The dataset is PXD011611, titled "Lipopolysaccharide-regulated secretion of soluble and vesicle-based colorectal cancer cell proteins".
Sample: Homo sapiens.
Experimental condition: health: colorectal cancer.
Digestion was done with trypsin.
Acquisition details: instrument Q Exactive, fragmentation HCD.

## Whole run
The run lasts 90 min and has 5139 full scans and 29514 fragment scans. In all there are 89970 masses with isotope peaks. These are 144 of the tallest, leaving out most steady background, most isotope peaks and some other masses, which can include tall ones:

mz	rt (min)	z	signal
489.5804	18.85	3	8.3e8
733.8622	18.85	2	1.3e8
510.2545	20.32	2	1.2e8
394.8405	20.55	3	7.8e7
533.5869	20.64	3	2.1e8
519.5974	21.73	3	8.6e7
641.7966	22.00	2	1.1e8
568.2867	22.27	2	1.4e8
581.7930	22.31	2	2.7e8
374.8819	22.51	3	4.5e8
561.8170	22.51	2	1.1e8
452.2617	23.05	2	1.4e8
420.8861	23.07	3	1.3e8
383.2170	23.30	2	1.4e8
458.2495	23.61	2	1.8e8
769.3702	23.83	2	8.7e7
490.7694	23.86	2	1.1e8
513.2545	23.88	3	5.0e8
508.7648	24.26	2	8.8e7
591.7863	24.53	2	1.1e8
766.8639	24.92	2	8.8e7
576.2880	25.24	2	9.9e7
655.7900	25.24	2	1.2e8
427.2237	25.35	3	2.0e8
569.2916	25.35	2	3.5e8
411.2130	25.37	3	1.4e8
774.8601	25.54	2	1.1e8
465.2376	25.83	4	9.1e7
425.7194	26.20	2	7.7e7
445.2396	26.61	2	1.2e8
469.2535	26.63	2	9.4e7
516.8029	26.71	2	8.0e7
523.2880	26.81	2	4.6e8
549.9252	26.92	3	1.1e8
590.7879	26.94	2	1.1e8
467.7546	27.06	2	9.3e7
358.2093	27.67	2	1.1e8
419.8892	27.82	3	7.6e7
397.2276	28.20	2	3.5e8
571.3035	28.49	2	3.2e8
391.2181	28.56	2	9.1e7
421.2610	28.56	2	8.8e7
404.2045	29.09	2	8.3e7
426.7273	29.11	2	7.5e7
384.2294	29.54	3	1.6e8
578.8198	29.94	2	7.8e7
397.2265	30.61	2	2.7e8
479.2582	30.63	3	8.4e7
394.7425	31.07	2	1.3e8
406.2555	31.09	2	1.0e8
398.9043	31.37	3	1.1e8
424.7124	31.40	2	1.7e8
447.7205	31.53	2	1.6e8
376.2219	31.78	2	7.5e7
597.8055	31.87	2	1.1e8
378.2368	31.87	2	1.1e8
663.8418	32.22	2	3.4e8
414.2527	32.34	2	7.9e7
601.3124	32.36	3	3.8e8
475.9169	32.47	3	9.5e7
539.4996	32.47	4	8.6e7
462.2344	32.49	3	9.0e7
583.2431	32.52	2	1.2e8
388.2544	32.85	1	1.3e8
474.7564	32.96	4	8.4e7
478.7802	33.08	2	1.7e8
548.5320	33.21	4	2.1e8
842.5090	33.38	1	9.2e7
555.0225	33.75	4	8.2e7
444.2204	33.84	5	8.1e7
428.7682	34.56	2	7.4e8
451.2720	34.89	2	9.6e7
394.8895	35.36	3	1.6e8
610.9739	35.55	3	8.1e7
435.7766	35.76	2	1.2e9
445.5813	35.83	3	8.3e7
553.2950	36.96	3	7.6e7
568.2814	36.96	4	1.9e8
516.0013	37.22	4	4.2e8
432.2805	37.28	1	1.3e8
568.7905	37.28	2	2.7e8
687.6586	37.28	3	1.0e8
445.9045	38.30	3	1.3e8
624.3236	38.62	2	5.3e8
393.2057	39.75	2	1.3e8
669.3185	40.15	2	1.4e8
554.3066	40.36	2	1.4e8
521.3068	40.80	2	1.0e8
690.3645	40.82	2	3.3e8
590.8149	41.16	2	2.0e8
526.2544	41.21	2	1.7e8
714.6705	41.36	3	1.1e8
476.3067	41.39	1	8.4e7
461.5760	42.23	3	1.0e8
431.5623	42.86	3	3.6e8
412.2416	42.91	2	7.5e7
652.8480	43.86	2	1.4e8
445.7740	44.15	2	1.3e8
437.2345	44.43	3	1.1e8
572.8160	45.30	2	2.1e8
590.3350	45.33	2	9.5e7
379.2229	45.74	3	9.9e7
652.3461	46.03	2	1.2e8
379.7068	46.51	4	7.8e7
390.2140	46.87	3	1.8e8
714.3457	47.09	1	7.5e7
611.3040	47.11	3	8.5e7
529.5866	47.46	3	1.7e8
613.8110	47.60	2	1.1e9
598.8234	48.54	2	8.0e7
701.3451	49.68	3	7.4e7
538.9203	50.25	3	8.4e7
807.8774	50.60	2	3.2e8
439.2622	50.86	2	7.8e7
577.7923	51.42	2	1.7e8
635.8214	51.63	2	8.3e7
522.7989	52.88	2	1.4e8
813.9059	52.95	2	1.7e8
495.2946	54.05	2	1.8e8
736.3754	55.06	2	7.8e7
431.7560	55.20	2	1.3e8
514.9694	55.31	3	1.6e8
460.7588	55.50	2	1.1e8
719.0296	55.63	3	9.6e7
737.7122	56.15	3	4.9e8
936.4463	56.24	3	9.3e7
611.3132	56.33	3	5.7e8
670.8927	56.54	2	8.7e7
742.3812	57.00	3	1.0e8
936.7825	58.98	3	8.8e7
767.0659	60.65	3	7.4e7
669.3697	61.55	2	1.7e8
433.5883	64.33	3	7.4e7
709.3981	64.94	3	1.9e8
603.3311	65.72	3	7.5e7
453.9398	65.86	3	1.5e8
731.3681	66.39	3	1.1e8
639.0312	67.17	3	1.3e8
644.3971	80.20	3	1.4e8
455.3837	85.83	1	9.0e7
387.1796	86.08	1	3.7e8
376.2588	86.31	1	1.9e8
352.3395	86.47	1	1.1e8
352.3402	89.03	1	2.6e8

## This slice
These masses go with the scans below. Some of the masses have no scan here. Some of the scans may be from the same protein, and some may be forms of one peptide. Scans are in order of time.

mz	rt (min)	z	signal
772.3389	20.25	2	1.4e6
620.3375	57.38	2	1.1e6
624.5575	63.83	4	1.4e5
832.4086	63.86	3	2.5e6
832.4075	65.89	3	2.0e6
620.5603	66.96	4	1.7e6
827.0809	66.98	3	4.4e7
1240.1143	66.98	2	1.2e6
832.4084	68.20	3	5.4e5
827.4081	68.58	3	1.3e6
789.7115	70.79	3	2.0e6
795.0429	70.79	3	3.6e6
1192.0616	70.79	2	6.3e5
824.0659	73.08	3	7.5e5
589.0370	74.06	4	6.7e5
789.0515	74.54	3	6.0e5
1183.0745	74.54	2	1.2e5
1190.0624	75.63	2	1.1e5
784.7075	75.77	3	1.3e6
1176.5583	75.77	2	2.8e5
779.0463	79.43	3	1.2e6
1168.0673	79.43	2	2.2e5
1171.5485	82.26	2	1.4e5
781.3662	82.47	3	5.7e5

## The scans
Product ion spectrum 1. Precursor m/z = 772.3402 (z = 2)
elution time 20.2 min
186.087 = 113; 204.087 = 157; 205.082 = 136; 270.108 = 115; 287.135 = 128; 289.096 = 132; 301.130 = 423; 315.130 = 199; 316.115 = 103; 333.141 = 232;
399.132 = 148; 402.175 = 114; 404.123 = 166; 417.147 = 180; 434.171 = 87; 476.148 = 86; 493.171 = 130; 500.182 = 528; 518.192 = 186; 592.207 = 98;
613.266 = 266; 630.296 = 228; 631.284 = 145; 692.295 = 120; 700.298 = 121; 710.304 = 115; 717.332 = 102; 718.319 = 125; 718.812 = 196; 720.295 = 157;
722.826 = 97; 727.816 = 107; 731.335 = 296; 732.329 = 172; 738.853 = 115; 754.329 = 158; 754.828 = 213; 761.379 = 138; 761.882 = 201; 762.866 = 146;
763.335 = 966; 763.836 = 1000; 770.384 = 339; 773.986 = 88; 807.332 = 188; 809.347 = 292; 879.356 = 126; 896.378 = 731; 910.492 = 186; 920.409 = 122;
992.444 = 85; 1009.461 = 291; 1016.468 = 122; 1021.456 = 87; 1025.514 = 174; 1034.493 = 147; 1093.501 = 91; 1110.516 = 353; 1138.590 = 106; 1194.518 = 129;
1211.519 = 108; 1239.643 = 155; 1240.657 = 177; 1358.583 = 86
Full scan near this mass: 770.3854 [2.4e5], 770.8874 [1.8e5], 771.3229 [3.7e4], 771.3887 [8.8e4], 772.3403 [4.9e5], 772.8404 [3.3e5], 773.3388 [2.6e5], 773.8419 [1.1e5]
Call: QGTM[Oxidation]TLSKSTC[Carbamidomethyl]QDA (near certain)
Protein: Cystatin-C (CST3, P01034)
Peaks accounted for: [(205.082, "y2+"), (333.141, "y3+"), (493.171, "y4+"), (809.347, "y7+"), (896.378, "y8+"), (1009.461, "y9+"), (1110.516, "y10+"), (1358.583, "y12+"), (186.087, "b2+"), (287.135, "b3+"), (434.171, "b4+"), (727.816, "b13++"), (315.130, "y3-H2O+"), (316.115, "y3-NH3+"), (476.148, "y4-NH3+"), (879.356, "y8-NH3+"), (992.444, "y9-NH3+"), (270.108, "b3-NH3+"), (417.147, "b4-NH3+"), (518.192, "b5-NH3+"), (630.296, "b6-H2O+"), (1034.493, "b10-NH3+"), (1194.518, "b11-NH3+"), (718.812, "b13-H2O++"), (763.335, "precursor-H2O++"), (289.096, "int. C[Carbamidomethyl]Q"), (404.123, "int. C[Carbamidomethyl]QD"), (763.836, "precursor-H2O++ isotope")]

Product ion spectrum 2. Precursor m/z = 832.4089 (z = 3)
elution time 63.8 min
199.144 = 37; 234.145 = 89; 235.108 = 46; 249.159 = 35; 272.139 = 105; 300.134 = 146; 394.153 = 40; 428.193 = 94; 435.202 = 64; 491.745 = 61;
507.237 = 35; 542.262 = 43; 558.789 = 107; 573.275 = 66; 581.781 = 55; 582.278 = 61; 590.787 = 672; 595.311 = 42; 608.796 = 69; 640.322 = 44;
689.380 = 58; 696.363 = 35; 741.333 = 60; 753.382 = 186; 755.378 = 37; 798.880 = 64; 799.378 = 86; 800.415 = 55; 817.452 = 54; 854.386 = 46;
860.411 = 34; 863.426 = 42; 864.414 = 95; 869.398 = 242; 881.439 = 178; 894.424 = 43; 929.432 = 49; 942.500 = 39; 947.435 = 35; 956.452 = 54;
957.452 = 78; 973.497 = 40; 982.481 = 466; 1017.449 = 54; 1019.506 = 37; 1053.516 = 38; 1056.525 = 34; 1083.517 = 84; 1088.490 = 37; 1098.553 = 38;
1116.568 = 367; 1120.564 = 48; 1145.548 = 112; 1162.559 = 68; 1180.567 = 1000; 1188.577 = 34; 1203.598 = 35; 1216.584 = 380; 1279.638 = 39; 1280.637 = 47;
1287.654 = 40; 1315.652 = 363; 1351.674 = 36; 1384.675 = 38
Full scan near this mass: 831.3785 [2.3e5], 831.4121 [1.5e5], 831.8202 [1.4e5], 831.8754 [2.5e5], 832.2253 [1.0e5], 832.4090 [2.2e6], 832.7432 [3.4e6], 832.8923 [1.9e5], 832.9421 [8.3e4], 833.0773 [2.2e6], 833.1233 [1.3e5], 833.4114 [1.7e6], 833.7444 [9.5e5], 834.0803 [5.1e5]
Call: KAFC[Carbamidomethyl]SFQIYAVPW[Oxidation]QGTM[Oxidation]TLSK (very likely)
Protein: Cystatin-C (CST3, P01034)
Peaks accounted for: [(234.145, "y2+"), (595.311, "y5+"), (696.363, "y6+"), (753.382, "y7+"), (881.439, "y8+"), (1083.517, "y9+"), (542.262, "y9++"), (1180.567, "y10+"), (590.787, "y10++"), (1279.638, "y11+"), (640.322, "y11++"), (507.237, "b4+"), (741.333, "b6+"), (869.398, "b7+"), (435.202, "b7++"), (982.481, "b8+"), (491.745, "b8++"), (1145.548, "b9+"), (573.275, "b9++"), (1216.584, "b10+"), (608.796, "b10++"), (1315.652, "b11+"), (689.380, "y7-CH4SO+"), (863.426, "y8-H2O+"), (864.414, "y8-NH3+"), (1116.568, "y10-CH4SO+"), (1162.559, "y10-H2O+"), (558.789, "y10-CH4SO++"), (581.781, "y10-H2O++"), (582.278, "y10-NH3++"), (798.880, "b13-H2O++"), (799.378, "b13-NH3++"), (1287.654, "a11+"), (235.108, "int. SF"), (272.139, "int. PW[Oxidation]-CO"), (300.134, "int. PW[Oxidation]"), (428.193, "int. PW[Oxidation]Q"), (1280.637, "y11+ isotope")]

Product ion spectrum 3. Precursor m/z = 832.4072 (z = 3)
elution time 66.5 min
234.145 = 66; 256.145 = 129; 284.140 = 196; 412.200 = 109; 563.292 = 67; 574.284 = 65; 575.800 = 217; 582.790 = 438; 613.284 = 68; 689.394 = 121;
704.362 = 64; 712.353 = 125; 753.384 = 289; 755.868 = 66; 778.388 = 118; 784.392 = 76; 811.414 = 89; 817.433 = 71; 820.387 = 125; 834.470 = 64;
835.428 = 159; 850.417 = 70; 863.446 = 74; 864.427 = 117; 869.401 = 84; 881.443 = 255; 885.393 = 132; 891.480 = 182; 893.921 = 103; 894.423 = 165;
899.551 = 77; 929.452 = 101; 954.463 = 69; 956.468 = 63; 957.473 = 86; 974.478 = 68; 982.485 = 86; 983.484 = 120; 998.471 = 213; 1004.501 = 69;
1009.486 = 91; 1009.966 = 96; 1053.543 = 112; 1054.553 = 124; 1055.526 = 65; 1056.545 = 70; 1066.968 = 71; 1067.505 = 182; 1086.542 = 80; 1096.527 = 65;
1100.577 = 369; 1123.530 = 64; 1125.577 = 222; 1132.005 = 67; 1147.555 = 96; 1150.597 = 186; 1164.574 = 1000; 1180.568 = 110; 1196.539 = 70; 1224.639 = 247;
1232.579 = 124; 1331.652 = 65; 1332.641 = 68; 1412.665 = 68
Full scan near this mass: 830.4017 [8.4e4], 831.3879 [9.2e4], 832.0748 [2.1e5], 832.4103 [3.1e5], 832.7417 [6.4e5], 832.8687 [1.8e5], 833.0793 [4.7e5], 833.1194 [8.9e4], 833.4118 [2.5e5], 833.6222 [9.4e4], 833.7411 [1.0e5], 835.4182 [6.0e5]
Call: no confident match

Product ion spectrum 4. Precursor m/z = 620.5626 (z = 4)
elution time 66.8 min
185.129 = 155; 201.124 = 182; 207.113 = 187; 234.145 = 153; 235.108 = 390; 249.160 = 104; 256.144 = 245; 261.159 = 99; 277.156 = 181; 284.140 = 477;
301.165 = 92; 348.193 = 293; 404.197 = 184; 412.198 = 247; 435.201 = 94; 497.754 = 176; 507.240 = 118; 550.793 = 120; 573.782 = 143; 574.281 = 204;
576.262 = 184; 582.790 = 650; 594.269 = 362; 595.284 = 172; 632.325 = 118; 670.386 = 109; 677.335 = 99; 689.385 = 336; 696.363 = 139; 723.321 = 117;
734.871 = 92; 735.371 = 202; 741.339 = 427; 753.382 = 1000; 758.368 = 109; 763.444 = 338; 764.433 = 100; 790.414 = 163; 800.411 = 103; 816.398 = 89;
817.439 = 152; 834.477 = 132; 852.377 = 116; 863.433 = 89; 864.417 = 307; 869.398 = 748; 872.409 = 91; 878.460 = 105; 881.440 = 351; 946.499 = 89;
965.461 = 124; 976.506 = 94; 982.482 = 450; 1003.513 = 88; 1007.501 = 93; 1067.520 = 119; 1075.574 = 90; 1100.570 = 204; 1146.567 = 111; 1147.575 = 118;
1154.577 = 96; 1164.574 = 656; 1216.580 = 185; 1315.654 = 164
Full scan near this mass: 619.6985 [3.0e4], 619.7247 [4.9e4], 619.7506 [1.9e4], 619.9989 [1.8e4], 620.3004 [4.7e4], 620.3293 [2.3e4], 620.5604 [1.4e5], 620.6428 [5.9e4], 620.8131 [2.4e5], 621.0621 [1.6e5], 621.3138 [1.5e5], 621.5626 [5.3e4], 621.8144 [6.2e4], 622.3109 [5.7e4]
Compared with scan 2, this peptide measures about 15.98 Da lighter. Recurring here: that scan's b7++, b8+, b10+, b11+, y2+, y6+, y7+ and y8+. Moved by the same mass, divided by the ion's charge: that scan's y9+ to 1067.520, y10+ to 1164.574, y10++ to 582.790, y11++ to 632.325.
Call: KAFC[Carbamidomethyl]SFQIYAVPWQGTM[Oxidation]TLSK (near certain)
Protein: Cystatin-C (CST3, P01034)
Peaks accounted for: [(234.145, "y2+"), (696.363, "y6+"), (753.382, "y7+"), (881.440, "y8+"), (1067.520, "y9+"), (1164.574, "y10+"), (582.790, "y10++"), (632.325, "y11++"), (507.240, "b4+"), (594.269, "b5+"), (741.339, "b6+"), (869.398, "b7+"), (435.201, "b7++"), (982.482, "b8+"), (1216.580, "b10+"), (1315.654, "b11+"), (689.385, "y7-CH4SO+"), (735.371, "y7-H2O+"), (817.439, "y8-CH4SO+"), (863.433, "y8-H2O+"), (864.417, "y8-NH3+"), (1100.570, "y10-CH4SO+"), (1146.567, "y10-H2O+"), (550.793, "y10-CH4SO++"), (573.782, "y10-H2O++"), (574.281, "y10-NH3++"), (576.262, "b5-H2O+"), (852.377, "b7-NH3+"), (965.461, "b8-NH3+"), (201.124, "int. LS"), (207.113, "int. SF-CO"), (235.108, "int. SF"), (249.160, "int. IY-CO"), (256.144, "int. PW-CO"), (277.156, "int. IY"), (284.140, "int. PW"), (348.193, "int. IYA"), (412.198, "int. PWQ"), (1147.575, "y10-H2O+ isotope")]

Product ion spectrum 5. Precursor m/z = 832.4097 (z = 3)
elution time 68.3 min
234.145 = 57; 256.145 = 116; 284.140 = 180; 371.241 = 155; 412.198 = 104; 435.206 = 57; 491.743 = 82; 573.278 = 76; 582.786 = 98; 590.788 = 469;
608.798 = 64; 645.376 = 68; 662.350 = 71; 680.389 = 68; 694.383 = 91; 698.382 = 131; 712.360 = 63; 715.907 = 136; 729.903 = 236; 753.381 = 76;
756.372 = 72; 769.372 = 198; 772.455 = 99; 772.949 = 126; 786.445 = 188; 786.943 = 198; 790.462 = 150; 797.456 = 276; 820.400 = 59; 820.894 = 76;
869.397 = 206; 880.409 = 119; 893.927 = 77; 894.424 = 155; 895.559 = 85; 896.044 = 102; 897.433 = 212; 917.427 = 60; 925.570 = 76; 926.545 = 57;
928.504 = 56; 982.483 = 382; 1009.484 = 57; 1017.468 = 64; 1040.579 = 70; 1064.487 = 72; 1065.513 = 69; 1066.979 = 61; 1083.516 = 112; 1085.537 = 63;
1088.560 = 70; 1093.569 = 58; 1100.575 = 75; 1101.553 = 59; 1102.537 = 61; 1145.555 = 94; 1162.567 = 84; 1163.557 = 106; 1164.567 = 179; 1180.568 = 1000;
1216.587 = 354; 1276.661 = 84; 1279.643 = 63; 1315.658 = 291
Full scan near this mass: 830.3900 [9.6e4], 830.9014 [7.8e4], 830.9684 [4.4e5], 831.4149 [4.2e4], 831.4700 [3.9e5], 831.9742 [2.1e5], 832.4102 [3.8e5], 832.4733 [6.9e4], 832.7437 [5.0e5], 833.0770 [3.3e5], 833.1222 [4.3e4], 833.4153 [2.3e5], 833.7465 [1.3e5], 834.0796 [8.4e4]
The same precursor as scan 2, but 4 min later. A modification may sit on another residue here, which would move the fragments between the two sites. The peaks in common include scan 2's b10+, b10++, b11+, y2+, y9+, y10+, y10++ and y11+.
Call: KAFC[Carbamidomethyl]SFQIYAVPWQGTM[Dioxidation]TLSK (very likely)
Protein: Cystatin-C (CST3, P01034)
Peaks accounted for: [(234.145, "y2+"), (712.360, "y6+"), (769.372, "y7+"), (897.433, "y8+"), (1083.516, "y9+"), (1180.568, "y10+"), (590.788, "y10++"), (1279.643, "y11+"), (869.397, "b7+"), (435.206, "b7++"), (982.483, "b8+"), (491.743, "b8++"), (1145.555, "b9+"), (573.278, "b9++"), (1216.587, "b10+"), (608.798, "b10++"), (1315.658, "b11+"), (880.409, "y8-NH3+"), (1065.513, "y9-H2O+"), (1162.567, "y10-H2O+"), (1163.557, "y10-NH3+"), (256.145, "int. PW-CO"), (284.140, "int. PW"), (412.198, "int. PWQ")]

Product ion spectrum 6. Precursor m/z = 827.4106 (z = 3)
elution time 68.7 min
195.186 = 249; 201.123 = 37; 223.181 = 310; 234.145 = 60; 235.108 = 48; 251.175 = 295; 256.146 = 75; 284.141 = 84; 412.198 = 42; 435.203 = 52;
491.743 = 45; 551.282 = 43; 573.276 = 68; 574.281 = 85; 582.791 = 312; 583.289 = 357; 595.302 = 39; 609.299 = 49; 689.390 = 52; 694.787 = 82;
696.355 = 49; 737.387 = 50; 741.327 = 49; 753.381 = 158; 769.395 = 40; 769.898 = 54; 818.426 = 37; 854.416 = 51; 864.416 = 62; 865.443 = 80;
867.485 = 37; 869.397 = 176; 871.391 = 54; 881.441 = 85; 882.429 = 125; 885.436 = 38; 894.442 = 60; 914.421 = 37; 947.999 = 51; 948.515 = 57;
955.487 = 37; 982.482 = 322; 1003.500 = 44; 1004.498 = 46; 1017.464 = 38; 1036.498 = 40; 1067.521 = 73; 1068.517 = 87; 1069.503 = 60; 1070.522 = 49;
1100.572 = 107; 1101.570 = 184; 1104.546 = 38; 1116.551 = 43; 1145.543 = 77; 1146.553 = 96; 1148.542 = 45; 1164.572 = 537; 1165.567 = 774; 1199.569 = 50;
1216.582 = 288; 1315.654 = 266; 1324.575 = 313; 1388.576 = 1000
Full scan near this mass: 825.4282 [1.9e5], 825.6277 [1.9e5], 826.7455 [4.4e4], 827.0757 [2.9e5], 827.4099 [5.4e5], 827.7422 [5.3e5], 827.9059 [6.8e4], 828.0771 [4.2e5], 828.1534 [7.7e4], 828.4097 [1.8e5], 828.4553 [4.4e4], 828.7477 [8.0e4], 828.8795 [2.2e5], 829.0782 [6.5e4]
Call: KAFC[Carbamidomethyl]SFQIYAVPWQGTM[Oxidation]TLSK as its M+1 isotope (very likely)
Protein: Cystatin-C (CST3, P01034)
Peaks accounted for: [(234.145, "y2+"), (696.355, "y6+"), (753.381, "y7+"), (881.441, "y8+"), (1067.521, "y9+"), (1164.572, "y10+"), (582.791, "y10++"), (869.397, "b7+"), (435.203, "b7++"), (982.482, "b8+"), (491.743, "b8++"), (1145.543, "b9+"), (573.276, "b9++"), (1216.582, "b10+"), (1315.654, "b11+"), (864.416, "y8-NH3+"), (1100.572, "y10-CH4SO+"), (1146.553, "y10-H2O+"), (574.281, "y10-NH3++"), (412.198, "int. PWQ"), (583.289, "y10++ isotope"), (1068.517, "y9+ isotope"), (1101.570, "y10-CH4SO+ isotope"), (1165.567, "y10+ isotope")]

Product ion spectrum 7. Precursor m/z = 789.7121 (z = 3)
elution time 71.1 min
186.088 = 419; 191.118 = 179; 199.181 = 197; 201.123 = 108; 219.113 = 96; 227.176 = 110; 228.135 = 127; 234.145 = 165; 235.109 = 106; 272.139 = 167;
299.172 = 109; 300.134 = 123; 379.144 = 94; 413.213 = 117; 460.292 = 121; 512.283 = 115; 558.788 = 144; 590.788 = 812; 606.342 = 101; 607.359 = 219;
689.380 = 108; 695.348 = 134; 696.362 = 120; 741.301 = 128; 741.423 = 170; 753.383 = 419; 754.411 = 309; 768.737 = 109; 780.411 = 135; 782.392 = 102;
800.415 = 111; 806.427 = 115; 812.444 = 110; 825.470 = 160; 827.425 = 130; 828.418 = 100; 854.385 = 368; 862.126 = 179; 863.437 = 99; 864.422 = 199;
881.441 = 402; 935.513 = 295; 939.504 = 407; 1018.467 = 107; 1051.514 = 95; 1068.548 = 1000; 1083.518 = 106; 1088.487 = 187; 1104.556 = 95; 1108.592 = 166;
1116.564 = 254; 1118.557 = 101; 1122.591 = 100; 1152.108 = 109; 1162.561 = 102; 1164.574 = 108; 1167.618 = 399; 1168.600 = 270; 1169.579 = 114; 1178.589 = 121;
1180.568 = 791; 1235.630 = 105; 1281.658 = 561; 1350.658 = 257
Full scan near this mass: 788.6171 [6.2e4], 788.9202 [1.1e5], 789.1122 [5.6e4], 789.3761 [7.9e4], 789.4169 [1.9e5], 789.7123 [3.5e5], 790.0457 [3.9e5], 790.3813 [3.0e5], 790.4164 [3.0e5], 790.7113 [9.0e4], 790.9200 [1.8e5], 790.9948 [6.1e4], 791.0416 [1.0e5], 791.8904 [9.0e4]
Relative to scan 4, this peptide measures about 112.11 Da lighter. Recurring here: scan 4's y2+, y6+, y7+ and y8+.
Call: AFC[Carbamidomethyl]SFQIYAVPW[Oxidation]QGTM[Oxidation]TLSK (likely)
Protein: Cystatin-C (CST3, P01034), if the peptide is right
Peaks accounted for: [(234.145, "y2+"), (696.362, "y6+"), (753.383, "y7+"), (881.441, "y8+"), (1083.518, "y9+"), (1180.568, "y10+"), (590.788, "y10++"), (219.113, "b2+"), (379.144, "b3+"), (741.301, "b6+"), (854.385, "b7+"), (1088.487, "b9+"), (689.380, "y7-CH4SO+"), (863.437, "y8-H2O+"), (864.422, "y8-NH3+"), (1116.564, "y10-CH4SO+"), (1162.561, "y10-H2O+"), (558.788, "y10-CH4SO++"), (191.118, "a2+")]

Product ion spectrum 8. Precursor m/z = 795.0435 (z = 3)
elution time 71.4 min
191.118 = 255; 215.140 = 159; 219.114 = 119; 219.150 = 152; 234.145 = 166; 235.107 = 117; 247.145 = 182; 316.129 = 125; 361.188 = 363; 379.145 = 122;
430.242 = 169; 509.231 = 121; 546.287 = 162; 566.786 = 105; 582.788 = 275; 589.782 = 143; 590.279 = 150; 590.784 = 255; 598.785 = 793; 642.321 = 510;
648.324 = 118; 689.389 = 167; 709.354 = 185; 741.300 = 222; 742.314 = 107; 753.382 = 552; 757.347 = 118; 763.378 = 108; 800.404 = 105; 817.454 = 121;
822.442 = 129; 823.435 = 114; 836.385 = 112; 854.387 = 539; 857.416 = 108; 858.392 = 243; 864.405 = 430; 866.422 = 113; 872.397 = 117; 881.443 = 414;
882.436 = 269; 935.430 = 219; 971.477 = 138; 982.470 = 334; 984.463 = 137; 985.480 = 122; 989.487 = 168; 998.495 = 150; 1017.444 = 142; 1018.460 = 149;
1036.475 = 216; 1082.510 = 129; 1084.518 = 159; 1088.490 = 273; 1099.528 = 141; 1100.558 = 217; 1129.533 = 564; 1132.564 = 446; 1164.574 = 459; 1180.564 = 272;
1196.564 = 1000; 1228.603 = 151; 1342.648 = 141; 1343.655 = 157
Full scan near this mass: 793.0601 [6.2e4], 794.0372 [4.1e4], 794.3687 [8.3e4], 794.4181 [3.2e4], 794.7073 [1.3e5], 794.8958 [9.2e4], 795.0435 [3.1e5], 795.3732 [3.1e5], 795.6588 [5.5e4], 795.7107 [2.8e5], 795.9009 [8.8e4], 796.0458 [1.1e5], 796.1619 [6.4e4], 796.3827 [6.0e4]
Relative to scan 4, the neutral mass is about 96.11 Da lighter. Shared peaks include scan 4's y2+, y7+ and y8+.
Call: AFC[Carbamidomethyl]SFQIYAVPW[Dioxidation]QGTM[Oxidation]TLSK (very likely)
Protein: Cystatin-C (CST3, P01034)
Peaks accounted for: [(234.145, "y2+"), (753.382, "y7+"), (881.443, "y8+"), (1196.564, "y10+"), (598.785, "y10++"), (648.324, "y11++"), (219.114, "b2+"), (379.145, "b3+"), (741.300, "b6+"), (854.387, "b7+"), (1017.444, "b8+"), (1088.490, "b9+"), (689.389, "y7-CH4SO+"), (864.405, "y8-NH3+"), (1132.564, "y10-CH4SO+"), (566.786, "y10-CH4SO++"), (589.782, "y10-H2O++"), (590.279, "y10-NH3++"), (836.385, "b7-H2O+"), (191.118, "a2+")]

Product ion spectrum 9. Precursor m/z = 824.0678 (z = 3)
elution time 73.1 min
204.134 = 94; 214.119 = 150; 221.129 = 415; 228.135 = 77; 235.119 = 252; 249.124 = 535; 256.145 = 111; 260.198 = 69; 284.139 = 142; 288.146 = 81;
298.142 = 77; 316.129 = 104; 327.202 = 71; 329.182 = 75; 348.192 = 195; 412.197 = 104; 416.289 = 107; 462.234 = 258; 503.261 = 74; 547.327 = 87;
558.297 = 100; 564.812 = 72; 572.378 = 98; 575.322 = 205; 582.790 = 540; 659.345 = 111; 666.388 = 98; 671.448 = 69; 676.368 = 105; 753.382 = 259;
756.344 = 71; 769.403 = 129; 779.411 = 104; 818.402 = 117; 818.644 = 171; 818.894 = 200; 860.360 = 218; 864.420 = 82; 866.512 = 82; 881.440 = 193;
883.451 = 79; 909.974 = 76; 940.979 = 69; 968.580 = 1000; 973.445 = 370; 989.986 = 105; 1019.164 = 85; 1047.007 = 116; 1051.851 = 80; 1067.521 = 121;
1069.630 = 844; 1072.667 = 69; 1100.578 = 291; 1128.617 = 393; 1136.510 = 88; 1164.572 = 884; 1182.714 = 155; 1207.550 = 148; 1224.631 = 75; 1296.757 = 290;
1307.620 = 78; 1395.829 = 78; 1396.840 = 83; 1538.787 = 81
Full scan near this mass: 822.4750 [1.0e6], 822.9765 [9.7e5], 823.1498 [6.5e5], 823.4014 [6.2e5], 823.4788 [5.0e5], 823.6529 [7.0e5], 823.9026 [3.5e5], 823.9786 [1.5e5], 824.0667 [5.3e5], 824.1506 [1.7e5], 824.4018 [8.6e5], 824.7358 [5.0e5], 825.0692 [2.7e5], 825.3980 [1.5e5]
Call: KAFC[Trioxidation]SFQIYAVPWQGTM[Oxidation]TLSK (long shot)
Protein: Cystatin-C (CST3, P01034), if the peptide is right
Peaks accounted for: [(753.382, "y7+"), (881.440, "y8+"), (1067.521, "y9+"), (1164.572, "y10+"), (582.790, "y10++"), (860.360, "b7+"), (973.445, "b8+"), (1136.510, "b9+"), (1207.550, "b10+"), (864.420, "y8-NH3+"), (1100.578, "y10-CH4SO+"), (348.192, "int. IYA"), (412.197, "int. PWQ")]

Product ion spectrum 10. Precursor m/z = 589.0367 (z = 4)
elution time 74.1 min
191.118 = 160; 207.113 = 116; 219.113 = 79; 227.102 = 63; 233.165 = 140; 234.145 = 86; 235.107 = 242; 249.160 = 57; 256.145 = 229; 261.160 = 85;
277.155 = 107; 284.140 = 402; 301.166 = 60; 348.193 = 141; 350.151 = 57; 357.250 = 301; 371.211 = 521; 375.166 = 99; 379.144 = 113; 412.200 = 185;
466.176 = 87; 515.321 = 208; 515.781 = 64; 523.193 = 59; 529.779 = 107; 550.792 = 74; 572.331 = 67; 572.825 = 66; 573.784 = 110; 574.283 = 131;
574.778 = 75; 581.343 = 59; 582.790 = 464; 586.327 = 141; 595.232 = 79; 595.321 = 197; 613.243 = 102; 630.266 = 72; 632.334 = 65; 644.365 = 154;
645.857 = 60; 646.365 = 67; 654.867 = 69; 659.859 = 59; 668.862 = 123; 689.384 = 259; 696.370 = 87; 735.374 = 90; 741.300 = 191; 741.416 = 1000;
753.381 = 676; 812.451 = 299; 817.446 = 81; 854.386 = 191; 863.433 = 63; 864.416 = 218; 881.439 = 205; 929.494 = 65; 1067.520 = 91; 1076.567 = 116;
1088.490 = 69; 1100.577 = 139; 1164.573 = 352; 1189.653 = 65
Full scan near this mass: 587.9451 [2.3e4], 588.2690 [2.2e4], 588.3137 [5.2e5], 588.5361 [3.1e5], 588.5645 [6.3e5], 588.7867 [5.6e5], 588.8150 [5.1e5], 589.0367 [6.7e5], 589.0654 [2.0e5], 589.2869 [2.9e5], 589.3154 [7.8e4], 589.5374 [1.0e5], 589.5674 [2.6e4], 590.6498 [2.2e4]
Call: AFC[Carbamidomethyl]SFQIYAVPWQGTM[Oxidation]TLSK as its M+2 isotope (near certain)
Protein: Cystatin-C (CST3, P01034)
Peaks accounted for: [(234.145, "y2+"), (753.381, "y7+"), (881.439, "y8+"), (1067.520, "y9+"), (1164.573, "y10+"), (582.790, "y10++"), (219.113, "b2+"), (379.144, "b3+"), (466.176, "b4+"), (613.243, "b5+"), (741.300, "b6+"), (854.386, "b7+"), (1088.490, "b9+"), (689.384, "y7-CH4SO+"), (735.374, "y7-H2O+"), (817.446, "y8-CH4SO+"), (863.433, "y8-H2O+"), (864.416, "y8-NH3+"), (1100.577, "y10-CH4SO+"), (550.792, "y10-CH4SO++"), (573.784, "y10-H2O++"), (595.232, "b5-H2O+"), (191.118, "a2+"), (348.193, "int. IYA"), (412.200, "int. PWQ"), (574.283, "y10-H2O++ isotope")]

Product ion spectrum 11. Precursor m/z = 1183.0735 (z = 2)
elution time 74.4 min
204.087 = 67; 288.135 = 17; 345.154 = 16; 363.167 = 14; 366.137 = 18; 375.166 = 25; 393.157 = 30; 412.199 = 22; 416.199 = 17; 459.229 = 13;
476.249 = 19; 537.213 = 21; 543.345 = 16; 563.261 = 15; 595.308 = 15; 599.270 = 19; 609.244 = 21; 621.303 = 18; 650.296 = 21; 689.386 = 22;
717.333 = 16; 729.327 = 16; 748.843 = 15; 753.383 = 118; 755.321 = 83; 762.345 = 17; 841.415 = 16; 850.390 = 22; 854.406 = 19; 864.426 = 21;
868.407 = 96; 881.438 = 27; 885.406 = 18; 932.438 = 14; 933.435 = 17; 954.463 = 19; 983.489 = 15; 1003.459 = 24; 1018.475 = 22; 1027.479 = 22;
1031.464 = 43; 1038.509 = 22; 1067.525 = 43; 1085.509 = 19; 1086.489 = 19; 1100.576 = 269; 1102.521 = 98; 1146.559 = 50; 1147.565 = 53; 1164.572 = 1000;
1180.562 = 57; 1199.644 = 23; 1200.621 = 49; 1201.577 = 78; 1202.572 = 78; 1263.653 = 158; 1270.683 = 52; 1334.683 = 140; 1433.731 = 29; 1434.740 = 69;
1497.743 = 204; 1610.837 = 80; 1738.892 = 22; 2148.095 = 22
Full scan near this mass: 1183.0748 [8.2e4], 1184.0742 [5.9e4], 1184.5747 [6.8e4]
Compared with scan 4, this peptide measures about 114.09 Da lighter. Shared peaks include that scan's y7+, y8+, y9+ and y10+. Shifted by that mass: scan 4's b4+ to 393.157 (b3+ here), b7+ to 755.321 (b6+ here), b8+ to 868.407 (b7+ here), b11+ to 1201.577 (b10+ here).
Call: AFC[Propionamide]SFQIYAVPWQGTM[Oxidation]TLSK (toss-up)
Protein: Cystatin-C (CST3, P01034), if the peptide is right
Peaks accounted for: [(595.308, "y5+"), (753.383, "y7+"), (881.438, "y8+"), (1067.525, "y9+"), (1164.572, "y10+"), (1263.653, "y11+"), (1334.683, "y12+"), (1497.743, "y13+"), (1610.837, "y14+"), (1738.892, "y15+"), (1147.565, "y19++"), (393.157, "b3+"), (755.321, "b6+"), (868.407, "b7+"), (1031.464, "b8+"), (1102.521, "b9+"), (1201.577, "b10+"), (689.386, "y7-CH4SO+"), (864.426, "y8-NH3+"), (1100.576, "y10-CH4SO+"), (1146.559, "y10-H2O+"), (1199.644, "y11-CH4SO+"), (1270.683, "y12-CH4SO+"), (609.244, "b5-H2O+"), (850.390, "b7-H2O+"), (363.167, "int. SFQ"), (412.199, "int. PWQ"), (476.249, "int. SFQI"), (537.213, "int. C[Propionamide]SFQ"), (1202.572, "b10+ isotope")]

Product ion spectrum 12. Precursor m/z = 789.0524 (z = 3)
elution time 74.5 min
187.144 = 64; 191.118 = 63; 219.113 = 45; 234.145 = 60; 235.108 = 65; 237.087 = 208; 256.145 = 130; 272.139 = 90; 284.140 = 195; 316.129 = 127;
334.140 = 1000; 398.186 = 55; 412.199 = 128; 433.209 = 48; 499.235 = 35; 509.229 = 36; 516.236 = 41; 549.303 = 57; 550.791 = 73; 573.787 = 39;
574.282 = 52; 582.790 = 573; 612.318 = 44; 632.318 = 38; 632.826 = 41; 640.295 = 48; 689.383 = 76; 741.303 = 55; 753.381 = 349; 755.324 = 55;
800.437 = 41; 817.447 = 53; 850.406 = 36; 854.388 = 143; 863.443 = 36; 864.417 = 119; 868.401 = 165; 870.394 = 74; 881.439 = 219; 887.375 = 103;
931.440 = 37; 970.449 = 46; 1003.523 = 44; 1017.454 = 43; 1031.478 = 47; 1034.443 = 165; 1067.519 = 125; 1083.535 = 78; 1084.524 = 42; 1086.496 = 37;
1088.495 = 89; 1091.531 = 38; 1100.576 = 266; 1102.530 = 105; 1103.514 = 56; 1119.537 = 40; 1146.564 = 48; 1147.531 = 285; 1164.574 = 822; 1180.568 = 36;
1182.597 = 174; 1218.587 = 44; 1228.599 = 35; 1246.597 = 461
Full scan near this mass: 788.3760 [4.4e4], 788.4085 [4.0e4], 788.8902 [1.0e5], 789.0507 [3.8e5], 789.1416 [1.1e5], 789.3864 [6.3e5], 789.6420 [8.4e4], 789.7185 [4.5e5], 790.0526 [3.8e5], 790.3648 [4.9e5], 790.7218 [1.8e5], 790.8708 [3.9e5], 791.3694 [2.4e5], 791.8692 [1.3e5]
Compared with scan 8, this peptide measures about 17.97 Da lighter. The peaks in common include scan 8's b2+, y2+, y7+ and y8+.
Call: AFC[Propionamide]SFQIYAVPWQGTM[Oxidation]TLSK (likely)
Protein: Cystatin-C (CST3, P01034), if the peptide is right
Peaks accounted for: [(234.145, "y2+"), (753.381, "y7+"), (881.439, "y8+"), (1067.519, "y9+"), (1164.574, "y10+"), (582.790, "y10++"), (632.318, "y11++"), (219.113, "b2+"), (755.324, "b6+"), (868.401, "b7+"), (689.383, "y7-CH4SO+"), (817.447, "y8-CH4SO+"), (864.417, "y8-NH3+"), (1003.523, "y9-CH4SO+"), (1100.576, "y10-CH4SO+"), (1146.564, "y10-H2O+"), (550.791, "y10-CH4SO++"), (573.787, "y10-H2O++"), (574.282, "y10-NH3++"), (191.118, "a2+"), (235.108, "int. SF"), (256.145, "int. PW-CO"), (284.140, "int. PW"), (412.199, "int. PWQ"), (632.826, "y11++ isotope")]

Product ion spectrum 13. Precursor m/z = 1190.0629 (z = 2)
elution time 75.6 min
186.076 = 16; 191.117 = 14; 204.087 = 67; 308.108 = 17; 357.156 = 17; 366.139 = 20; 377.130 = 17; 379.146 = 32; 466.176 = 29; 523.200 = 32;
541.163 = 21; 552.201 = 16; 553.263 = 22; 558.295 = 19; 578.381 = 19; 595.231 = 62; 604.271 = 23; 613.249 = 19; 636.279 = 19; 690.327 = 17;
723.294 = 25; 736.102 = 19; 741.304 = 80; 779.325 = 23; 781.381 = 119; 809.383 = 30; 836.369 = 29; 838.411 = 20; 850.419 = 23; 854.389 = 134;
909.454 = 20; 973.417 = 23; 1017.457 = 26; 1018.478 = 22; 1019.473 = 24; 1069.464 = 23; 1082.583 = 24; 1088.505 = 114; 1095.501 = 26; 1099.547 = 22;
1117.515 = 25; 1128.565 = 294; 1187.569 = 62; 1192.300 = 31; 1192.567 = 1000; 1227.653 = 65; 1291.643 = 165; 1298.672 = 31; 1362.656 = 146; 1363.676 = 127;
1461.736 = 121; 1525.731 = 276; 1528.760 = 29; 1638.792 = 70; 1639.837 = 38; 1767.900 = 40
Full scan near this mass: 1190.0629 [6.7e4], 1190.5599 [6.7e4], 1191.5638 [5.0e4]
Call: AFC[Carbamidomethyl]SFQIYAVPWQGTM[Oxidation]TLS[Formyl]K (toss-up) or AFC[Carbamidomethyl]SFQIYAVPWQGTM[Oxidation]T[Formyl]LSK (long shot) or AFC[Carbamidomethyl]SFQIYAVPWQGT[Formyl]M[Oxidation]TLSK (long shot)
The doubt is over which residue is modified.
Protein: Cystatin-C (CST3, P01034)
Peaks accounted for under the best match: [(781.381, "y7+"), (1095.501, "y9+"), (1192.567, "y10+"), (1291.643, "y11+"), (1362.656, "y12+"), (1525.731, "y13+"), (1638.792, "y14+"), (379.146, "b3+"), (466.176, "b4+"), (613.249, "b5+"), (741.304, "b6+"), (854.389, "b7+"), (1017.457, "b8+"), (1088.505, "b9+"), (1187.569, "b10+"), (1128.565, "y10-CH4SO+"), (1298.672, "y12-CH4SO+"), (1461.736, "y13-CH4SO+"), (595.231, "b5-H2O+"), (723.294, "b6-H2O+"), (836.369, "b7-H2O+"), (191.117, "a2+"), (308.108, "int. FC[Carbamidomethyl]"), (523.200, "int. C[Carbamidomethyl]SFQ")]

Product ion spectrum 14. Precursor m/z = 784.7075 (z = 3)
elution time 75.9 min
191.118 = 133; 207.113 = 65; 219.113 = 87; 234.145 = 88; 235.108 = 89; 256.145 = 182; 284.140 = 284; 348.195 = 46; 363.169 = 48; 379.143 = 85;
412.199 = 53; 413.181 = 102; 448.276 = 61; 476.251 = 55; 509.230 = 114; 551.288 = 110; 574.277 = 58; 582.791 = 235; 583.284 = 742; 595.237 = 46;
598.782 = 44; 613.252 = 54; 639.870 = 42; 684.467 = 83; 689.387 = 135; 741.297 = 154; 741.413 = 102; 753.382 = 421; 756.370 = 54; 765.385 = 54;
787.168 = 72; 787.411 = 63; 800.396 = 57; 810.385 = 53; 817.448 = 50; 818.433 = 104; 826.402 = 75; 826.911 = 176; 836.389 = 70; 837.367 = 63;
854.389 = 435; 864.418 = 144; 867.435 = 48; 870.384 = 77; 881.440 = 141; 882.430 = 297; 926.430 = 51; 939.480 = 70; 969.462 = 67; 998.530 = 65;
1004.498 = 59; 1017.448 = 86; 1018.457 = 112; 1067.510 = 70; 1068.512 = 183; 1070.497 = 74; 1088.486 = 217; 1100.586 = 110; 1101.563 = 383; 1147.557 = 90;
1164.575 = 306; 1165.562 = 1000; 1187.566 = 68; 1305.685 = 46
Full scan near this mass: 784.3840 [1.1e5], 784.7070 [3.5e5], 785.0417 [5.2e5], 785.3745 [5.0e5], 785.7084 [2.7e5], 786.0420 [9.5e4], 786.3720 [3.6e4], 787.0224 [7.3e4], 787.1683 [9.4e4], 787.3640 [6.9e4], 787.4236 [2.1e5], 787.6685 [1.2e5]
Relative to scan 8, the neutral mass is about 31.01 Da lighter. Recurring here: that scan's b2+, b3+, b6+, b7+, b8+, b9+, y2+ and y7+. Shifted by that mass, divided by the ion's charge: that scan's y10+ to 1165.562, y10++ to 583.284.
Call: AFC[Carbamidomethyl]SFQIYAVPWQ[Deamidated]GTM[Oxidation]TLSK (very likely)
Protein: Cystatin-C (CST3, P01034)
Peaks accounted for: [(234.145, "y2+"), (448.276, "y4+"), (753.382, "y7+"), (882.430, "y8+"), (1068.512, "y9+"), (1165.562, "y10+"), (583.284, "y10++"), (1067.510, "y18++"), (219.113, "b2+"), (379.143, "b3+"), (613.252, "b5+"), (741.297, "b6+"), (854.389, "b7+"), (1017.448, "b8+"), (1088.486, "b9+"), (1187.566, "b10+"), (689.387, "y7-CH4SO+"), (818.433, "y8-CH4SO+"), (864.418, "y8-H2O+"), (1101.563, "y10-CH4SO+"), (1147.557, "y10-H2O+"), (551.288, "y10-CH4SO++"), (574.277, "y10-H2O++"), (595.237, "b5-H2O+"), (836.389, "b7-H2O+"), (837.367, "b7-NH3+"), (1070.497, "b9-H2O+"), (191.118, "a2+"), (207.113, "int. SF-CO"), (235.108, "int. SF"), (256.145, "int. PW-CO"), (284.140, "int. PW"), (348.195, "int. IYA"), (363.169, "int. SFQ"), (413.181, "int. PWQ[Deamidated]"), (476.251, "int. SFQI")]

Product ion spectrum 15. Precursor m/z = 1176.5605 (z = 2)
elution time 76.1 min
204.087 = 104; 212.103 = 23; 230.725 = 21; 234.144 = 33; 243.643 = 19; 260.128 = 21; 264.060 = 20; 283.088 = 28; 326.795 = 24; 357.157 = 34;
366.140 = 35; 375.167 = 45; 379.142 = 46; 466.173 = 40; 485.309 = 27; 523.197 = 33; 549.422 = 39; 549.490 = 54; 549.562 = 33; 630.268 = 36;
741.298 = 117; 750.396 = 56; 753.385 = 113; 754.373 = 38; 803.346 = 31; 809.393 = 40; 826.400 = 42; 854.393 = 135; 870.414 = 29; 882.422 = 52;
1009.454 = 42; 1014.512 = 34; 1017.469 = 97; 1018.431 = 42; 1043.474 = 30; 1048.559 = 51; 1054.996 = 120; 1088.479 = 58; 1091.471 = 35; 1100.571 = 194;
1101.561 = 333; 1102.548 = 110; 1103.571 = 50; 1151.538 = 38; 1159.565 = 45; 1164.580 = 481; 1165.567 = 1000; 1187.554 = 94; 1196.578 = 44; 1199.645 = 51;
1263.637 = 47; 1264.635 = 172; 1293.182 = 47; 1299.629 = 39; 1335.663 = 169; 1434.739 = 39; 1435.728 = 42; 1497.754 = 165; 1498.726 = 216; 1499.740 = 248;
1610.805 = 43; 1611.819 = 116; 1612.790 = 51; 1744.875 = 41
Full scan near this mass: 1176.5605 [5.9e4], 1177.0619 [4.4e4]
The same neutral mass as scan 14, in a different charge state and at about the same time. Shared peaks include that scan's b7+, b8+, b9+, b10+, y2+, y7+, y8+ and y10+.
Call: AFC[Carbamidomethyl]SFQIYAVPWQ[Deamidated]GTM[Oxidation]TLSK (near certain)
Protein: Cystatin-C (CST3, P01034)
Peaks accounted for: [(234.144, "y2+"), (753.385, "y7+"), (882.422, "y8+"), (1165.567, "y10+"), (1264.635, "y11+"), (1335.663, "y12+"), (1498.726, "y13+"), (1611.819, "y14+"), (379.142, "b3+"), (466.173, "b4+"), (741.298, "b6+"), (854.393, "b7+"), (1017.469, "b8+"), (1088.479, "b9+"), (1187.554, "b10+"), (1101.561, "y10-CH4SO+"), (1159.565, "a10+"), (523.197, "int. C[Carbamidomethyl]SFQ"), (1499.740, "y13+ isotope")]

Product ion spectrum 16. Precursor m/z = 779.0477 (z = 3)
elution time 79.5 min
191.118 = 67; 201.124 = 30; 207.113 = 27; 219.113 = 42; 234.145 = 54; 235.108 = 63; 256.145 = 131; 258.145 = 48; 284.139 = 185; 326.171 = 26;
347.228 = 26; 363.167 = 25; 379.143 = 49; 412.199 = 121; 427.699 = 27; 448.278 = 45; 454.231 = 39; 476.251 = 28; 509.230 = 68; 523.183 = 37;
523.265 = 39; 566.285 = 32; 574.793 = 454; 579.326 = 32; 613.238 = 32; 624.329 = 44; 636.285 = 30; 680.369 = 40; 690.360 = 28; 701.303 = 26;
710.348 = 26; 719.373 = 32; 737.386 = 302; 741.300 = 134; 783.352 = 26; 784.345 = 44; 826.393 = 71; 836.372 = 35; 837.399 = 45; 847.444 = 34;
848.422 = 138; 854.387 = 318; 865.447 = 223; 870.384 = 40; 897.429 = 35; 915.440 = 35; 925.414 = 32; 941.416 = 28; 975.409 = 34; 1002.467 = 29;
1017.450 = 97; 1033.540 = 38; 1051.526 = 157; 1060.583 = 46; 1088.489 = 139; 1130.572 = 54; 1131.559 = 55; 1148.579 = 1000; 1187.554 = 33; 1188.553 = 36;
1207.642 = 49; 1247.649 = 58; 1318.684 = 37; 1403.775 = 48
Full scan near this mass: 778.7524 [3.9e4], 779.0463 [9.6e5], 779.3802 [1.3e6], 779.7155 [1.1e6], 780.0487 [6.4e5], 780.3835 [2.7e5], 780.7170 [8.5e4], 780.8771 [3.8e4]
Compared with scan 14, the neutral mass is about 16.98 Da lighter. The peaks in common include that scan's b5+, b6+, b7+, b8+, b9+, b10+, y2+ and y4+. Moved by the same mass, divided by the ion's charge: scan 14's y8+ to 865.447, y9+ to 1051.526, y10+ to 1148.579, y10++ to 574.793.
Call: AFC[Carbamidomethyl]SFQIYAVPWQGTMTLSK (near certain)
Protein: Cystatin-C (CST3, P01034)
Peaks accounted for: [(234.145, "y2+"), (347.228, "y3+"), (448.278, "y4+"), (680.369, "y6+"), (737.386, "y7+"), (865.447, "y8+"), (1051.526, "y9+"), (1148.579, "y10+"), (574.793, "y10++"), (1247.649, "y11+"), (624.329, "y11++"), (1318.684, "y12+"), (219.113, "b2+"), (379.143, "b3+"), (613.238, "b5+"), (741.300, "b6+"), (854.387, "b7+"), (1017.450, "b8+"), (1088.489, "b9+"), (1187.554, "b10+"), (719.373, "y7-H2O+"), (848.422, "y8-NH3+"), (1130.572, "y10-H2O+"), (1131.559, "y10-NH3+"), (566.285, "y10-NH3++"), (836.372, "b7-H2O+"), (191.118, "a2+"), (826.393, "a7+"), (201.124, "int. LS"), (207.113, "int. SF-CO"), (235.108, "int. SF"), (256.145, "int. PW-CO"), (284.139, "int. PW"), (363.167, "int. SFQ"), (412.199, "int. PWQ"), (476.251, "int. SFQI"), (1188.553, "b10+ isotope")]

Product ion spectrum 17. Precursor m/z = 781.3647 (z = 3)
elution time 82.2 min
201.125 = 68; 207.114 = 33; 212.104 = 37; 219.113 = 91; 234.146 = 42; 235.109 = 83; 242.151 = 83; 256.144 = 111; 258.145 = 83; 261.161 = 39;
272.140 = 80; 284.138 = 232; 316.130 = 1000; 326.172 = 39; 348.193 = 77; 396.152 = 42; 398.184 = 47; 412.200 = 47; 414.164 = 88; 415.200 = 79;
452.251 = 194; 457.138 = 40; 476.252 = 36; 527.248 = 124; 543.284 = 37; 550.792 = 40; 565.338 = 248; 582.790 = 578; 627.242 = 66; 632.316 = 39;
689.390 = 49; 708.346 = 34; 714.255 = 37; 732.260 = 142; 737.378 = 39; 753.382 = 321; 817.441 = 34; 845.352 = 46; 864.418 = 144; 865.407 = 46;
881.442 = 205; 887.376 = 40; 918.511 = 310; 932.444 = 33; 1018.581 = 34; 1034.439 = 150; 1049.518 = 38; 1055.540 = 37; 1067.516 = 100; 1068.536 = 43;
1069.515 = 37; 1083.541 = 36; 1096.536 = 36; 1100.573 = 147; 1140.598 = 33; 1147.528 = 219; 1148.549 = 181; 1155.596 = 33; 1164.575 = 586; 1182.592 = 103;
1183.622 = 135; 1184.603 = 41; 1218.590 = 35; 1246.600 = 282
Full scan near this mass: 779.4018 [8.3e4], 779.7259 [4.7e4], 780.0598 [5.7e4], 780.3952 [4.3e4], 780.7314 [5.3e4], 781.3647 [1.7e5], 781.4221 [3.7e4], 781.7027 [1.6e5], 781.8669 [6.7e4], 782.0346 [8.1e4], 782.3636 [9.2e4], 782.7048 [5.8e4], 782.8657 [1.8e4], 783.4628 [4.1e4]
Relative to scan 14, the neutral mass is about 10.03 Da lighter. Recurring here: scan 14's b2+, y2+ and y7+.
Call: AFC[Trioxidation]SFQIYAVPWQGTM[Oxidation]TLSK (very likely)
Protein: Cystatin-C (CST3, P01034)
Peaks accounted for: [(234.146, "y2+"), (753.382, "y7+"), (881.442, "y8+"), (1067.516, "y9+"), (1164.575, "y10+"), (582.790, "y10++"), (632.316, "y11++"), (219.113, "b2+"), (457.138, "b4+"), (732.260, "b6+"), (845.352, "b7+"), (817.441, "y8-CH4SO+"), (864.418, "y8-NH3+"), (1049.518, "y9-H2O+"), (1100.573, "y10-CH4SO+"), (550.792, "y10-CH4SO++"), (1246.600, "y11-NH3+"), (714.255, "b6-H2O+"), (348.193, "int. IYA"), (412.200, "int. PWQ"), (476.252, "int. SFQI")]

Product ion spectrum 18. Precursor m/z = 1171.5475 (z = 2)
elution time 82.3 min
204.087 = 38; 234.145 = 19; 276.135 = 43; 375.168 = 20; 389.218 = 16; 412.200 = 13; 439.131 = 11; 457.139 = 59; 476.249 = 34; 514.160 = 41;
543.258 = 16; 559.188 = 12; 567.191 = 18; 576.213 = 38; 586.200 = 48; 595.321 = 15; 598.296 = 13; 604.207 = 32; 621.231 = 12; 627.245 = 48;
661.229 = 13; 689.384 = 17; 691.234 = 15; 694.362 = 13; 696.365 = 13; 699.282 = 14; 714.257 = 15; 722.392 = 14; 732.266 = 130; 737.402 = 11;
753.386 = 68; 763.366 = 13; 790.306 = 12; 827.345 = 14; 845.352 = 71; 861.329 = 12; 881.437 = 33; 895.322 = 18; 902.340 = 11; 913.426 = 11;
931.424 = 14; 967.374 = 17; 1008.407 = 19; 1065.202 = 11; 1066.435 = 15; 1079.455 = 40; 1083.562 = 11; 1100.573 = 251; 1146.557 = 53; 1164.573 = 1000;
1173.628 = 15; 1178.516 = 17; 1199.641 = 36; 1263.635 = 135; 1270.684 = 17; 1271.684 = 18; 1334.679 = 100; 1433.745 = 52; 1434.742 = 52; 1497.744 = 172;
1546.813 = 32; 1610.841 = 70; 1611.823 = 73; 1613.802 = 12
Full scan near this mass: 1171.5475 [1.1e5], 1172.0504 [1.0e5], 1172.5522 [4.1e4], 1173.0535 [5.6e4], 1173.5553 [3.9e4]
Same neutral mass as scan 17, at another charge and at about the same time. Recurring here: that scan's b4+, b6+, b7+, y2+, y7+, y8+ and y10+.
Call: AFC[Trioxidation]SFQIYAVPWQGTM[Oxidation]TLSK (very likely)
Protein: Cystatin-C (CST3, P01034)
Peaks accounted for: [(234.145, "y2+"), (595.321, "y5+"), (696.365, "y6+"), (753.386, "y7+"), (881.437, "y8+"), (1164.573, "y10+"), (1263.635, "y11+"), (1334.679, "y12+"), (1497.744, "y13+"), (1610.841, "y14+"), (457.139, "b4+"), (604.207, "b5+"), (732.266, "b6+"), (845.352, "b7+"), (1008.407, "b8+"), (1079.455, "b9+"), (1178.516, "b10+"), (689.384, "y7-CH4SO+"), (1100.573, "y10-CH4SO+"), (1146.557, "y10-H2O+"), (1199.641, "y11-CH4SO+"), (1270.684, "y12-CH4SO+"), (1433.745, "y13-CH4SO+"), (439.131, "b4-H2O+"), (586.200, "b5-H2O+"), (714.257, "b6-H2O+"), (827.345, "b7-H2O+"), (576.213, "a5+"), (276.135, "int. FQ"), (389.218, "int. FQI"), (412.200, "int. PWQ"), (476.249, "int. SFQI"), (514.160, "int. C[Trioxidation]SFQ"), (1271.684, "y12-CH4SO+ isotope"), (1434.742, "y13-CH4SO+ isotope")]

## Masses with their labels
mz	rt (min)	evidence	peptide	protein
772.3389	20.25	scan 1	QGTM[Oxidation]TLSKSTC[Carbamidomethyl]QDA	CST3
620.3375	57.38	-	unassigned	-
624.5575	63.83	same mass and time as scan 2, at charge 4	KAFC[Carbamidomethyl]SFQIYAVPW[Oxidation]QGTM[Oxidation]TLSK	CST3
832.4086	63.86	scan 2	KAFC[Carbamidomethyl]SFQIYAVPW[Oxidation]QGTM[Oxidation]TLSK	CST3
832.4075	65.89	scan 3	unassigned	-
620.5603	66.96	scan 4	KAFC[Carbamidomethyl]SFQIYAVPWQGTM[Oxidation]TLSK	CST3
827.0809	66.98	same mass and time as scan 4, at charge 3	KAFC[Carbamidomethyl]SFQIYAVPWQGTM[Oxidation]TLSK	CST3
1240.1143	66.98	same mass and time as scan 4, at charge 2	KAFC[Carbamidomethyl]SFQIYAVPWQGTM[Oxidation]TLSK	CST3
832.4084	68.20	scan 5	KAFC[Carbamidomethyl]SFQIYAVPWQGTM[Dioxidation]TLSK	CST3
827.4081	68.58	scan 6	KAFC[Carbamidomethyl]SFQIYAVPWQGTM[Oxidation]TLSK as its M+1 isotope	CST3
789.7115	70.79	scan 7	AFC[Carbamidomethyl]SFQIYAVPW[Oxidation]QGTM[Oxidation]TLSK (uncertain)	CST3, if the peptide is right
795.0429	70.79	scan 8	AFC[Carbamidomethyl]SFQIYAVPW[Dioxidation]QGTM[Oxidation]TLSK	CST3
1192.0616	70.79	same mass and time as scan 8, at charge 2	AFC[Carbamidomethyl]SFQIYAVPW[Dioxidation]QGTM[Oxidation]TLSK	CST3
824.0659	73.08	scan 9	KAFC[Trioxidation]SFQIYAVPWQGTM[Oxidation]TLSK (only a guess)	CST3, if the peptide is right
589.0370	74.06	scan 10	AFC[Carbamidomethyl]SFQIYAVPWQGTM[Oxidation]TLSK as its M+2 isotope	CST3
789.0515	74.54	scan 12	AFC[Propionamide]SFQIYAVPWQGTM[Oxidation]TLSK (uncertain)	CST3, if the peptide is right
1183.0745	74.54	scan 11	AFC[Propionamide]SFQIYAVPWQGTM[Oxidation]TLSK (uncertain)	CST3, if the peptide is right
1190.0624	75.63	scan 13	AFC[Carbamidomethyl]SFQIYAVPWQGTM[Oxidation]TLS[Formyl]K (site uncertain)	CST3
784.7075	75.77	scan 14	AFC[Carbamidomethyl]SFQIYAVPWQ[Deamidated]GTM[Oxidation]TLSK	CST3
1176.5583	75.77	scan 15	AFC[Carbamidomethyl]SFQIYAVPWQ[Deamidated]GTM[Oxidation]TLSK	CST3
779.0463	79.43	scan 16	AFC[Carbamidomethyl]SFQIYAVPWQGTMTLSK	CST3
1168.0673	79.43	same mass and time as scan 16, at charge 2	AFC[Carbamidomethyl]SFQIYAVPWQGTMTLSK	CST3
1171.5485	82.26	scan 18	AFC[Trioxidation]SFQIYAVPWQGTM[Oxidation]TLSK	CST3
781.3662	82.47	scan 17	AFC[Trioxidation]SFQIYAVPWQGTM[Oxidation]TLSK	CST3

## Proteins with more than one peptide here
- Scans 1, 2, 4, 5, 6, 8, 10, 13, 14, 15, 16, 17 and 18: 3 peptides of Cystatin-C (CST3, P01034). These scans cover residues 120-146 of its 146 residues. Scans 7, 9, 11 and 12 may belong here too.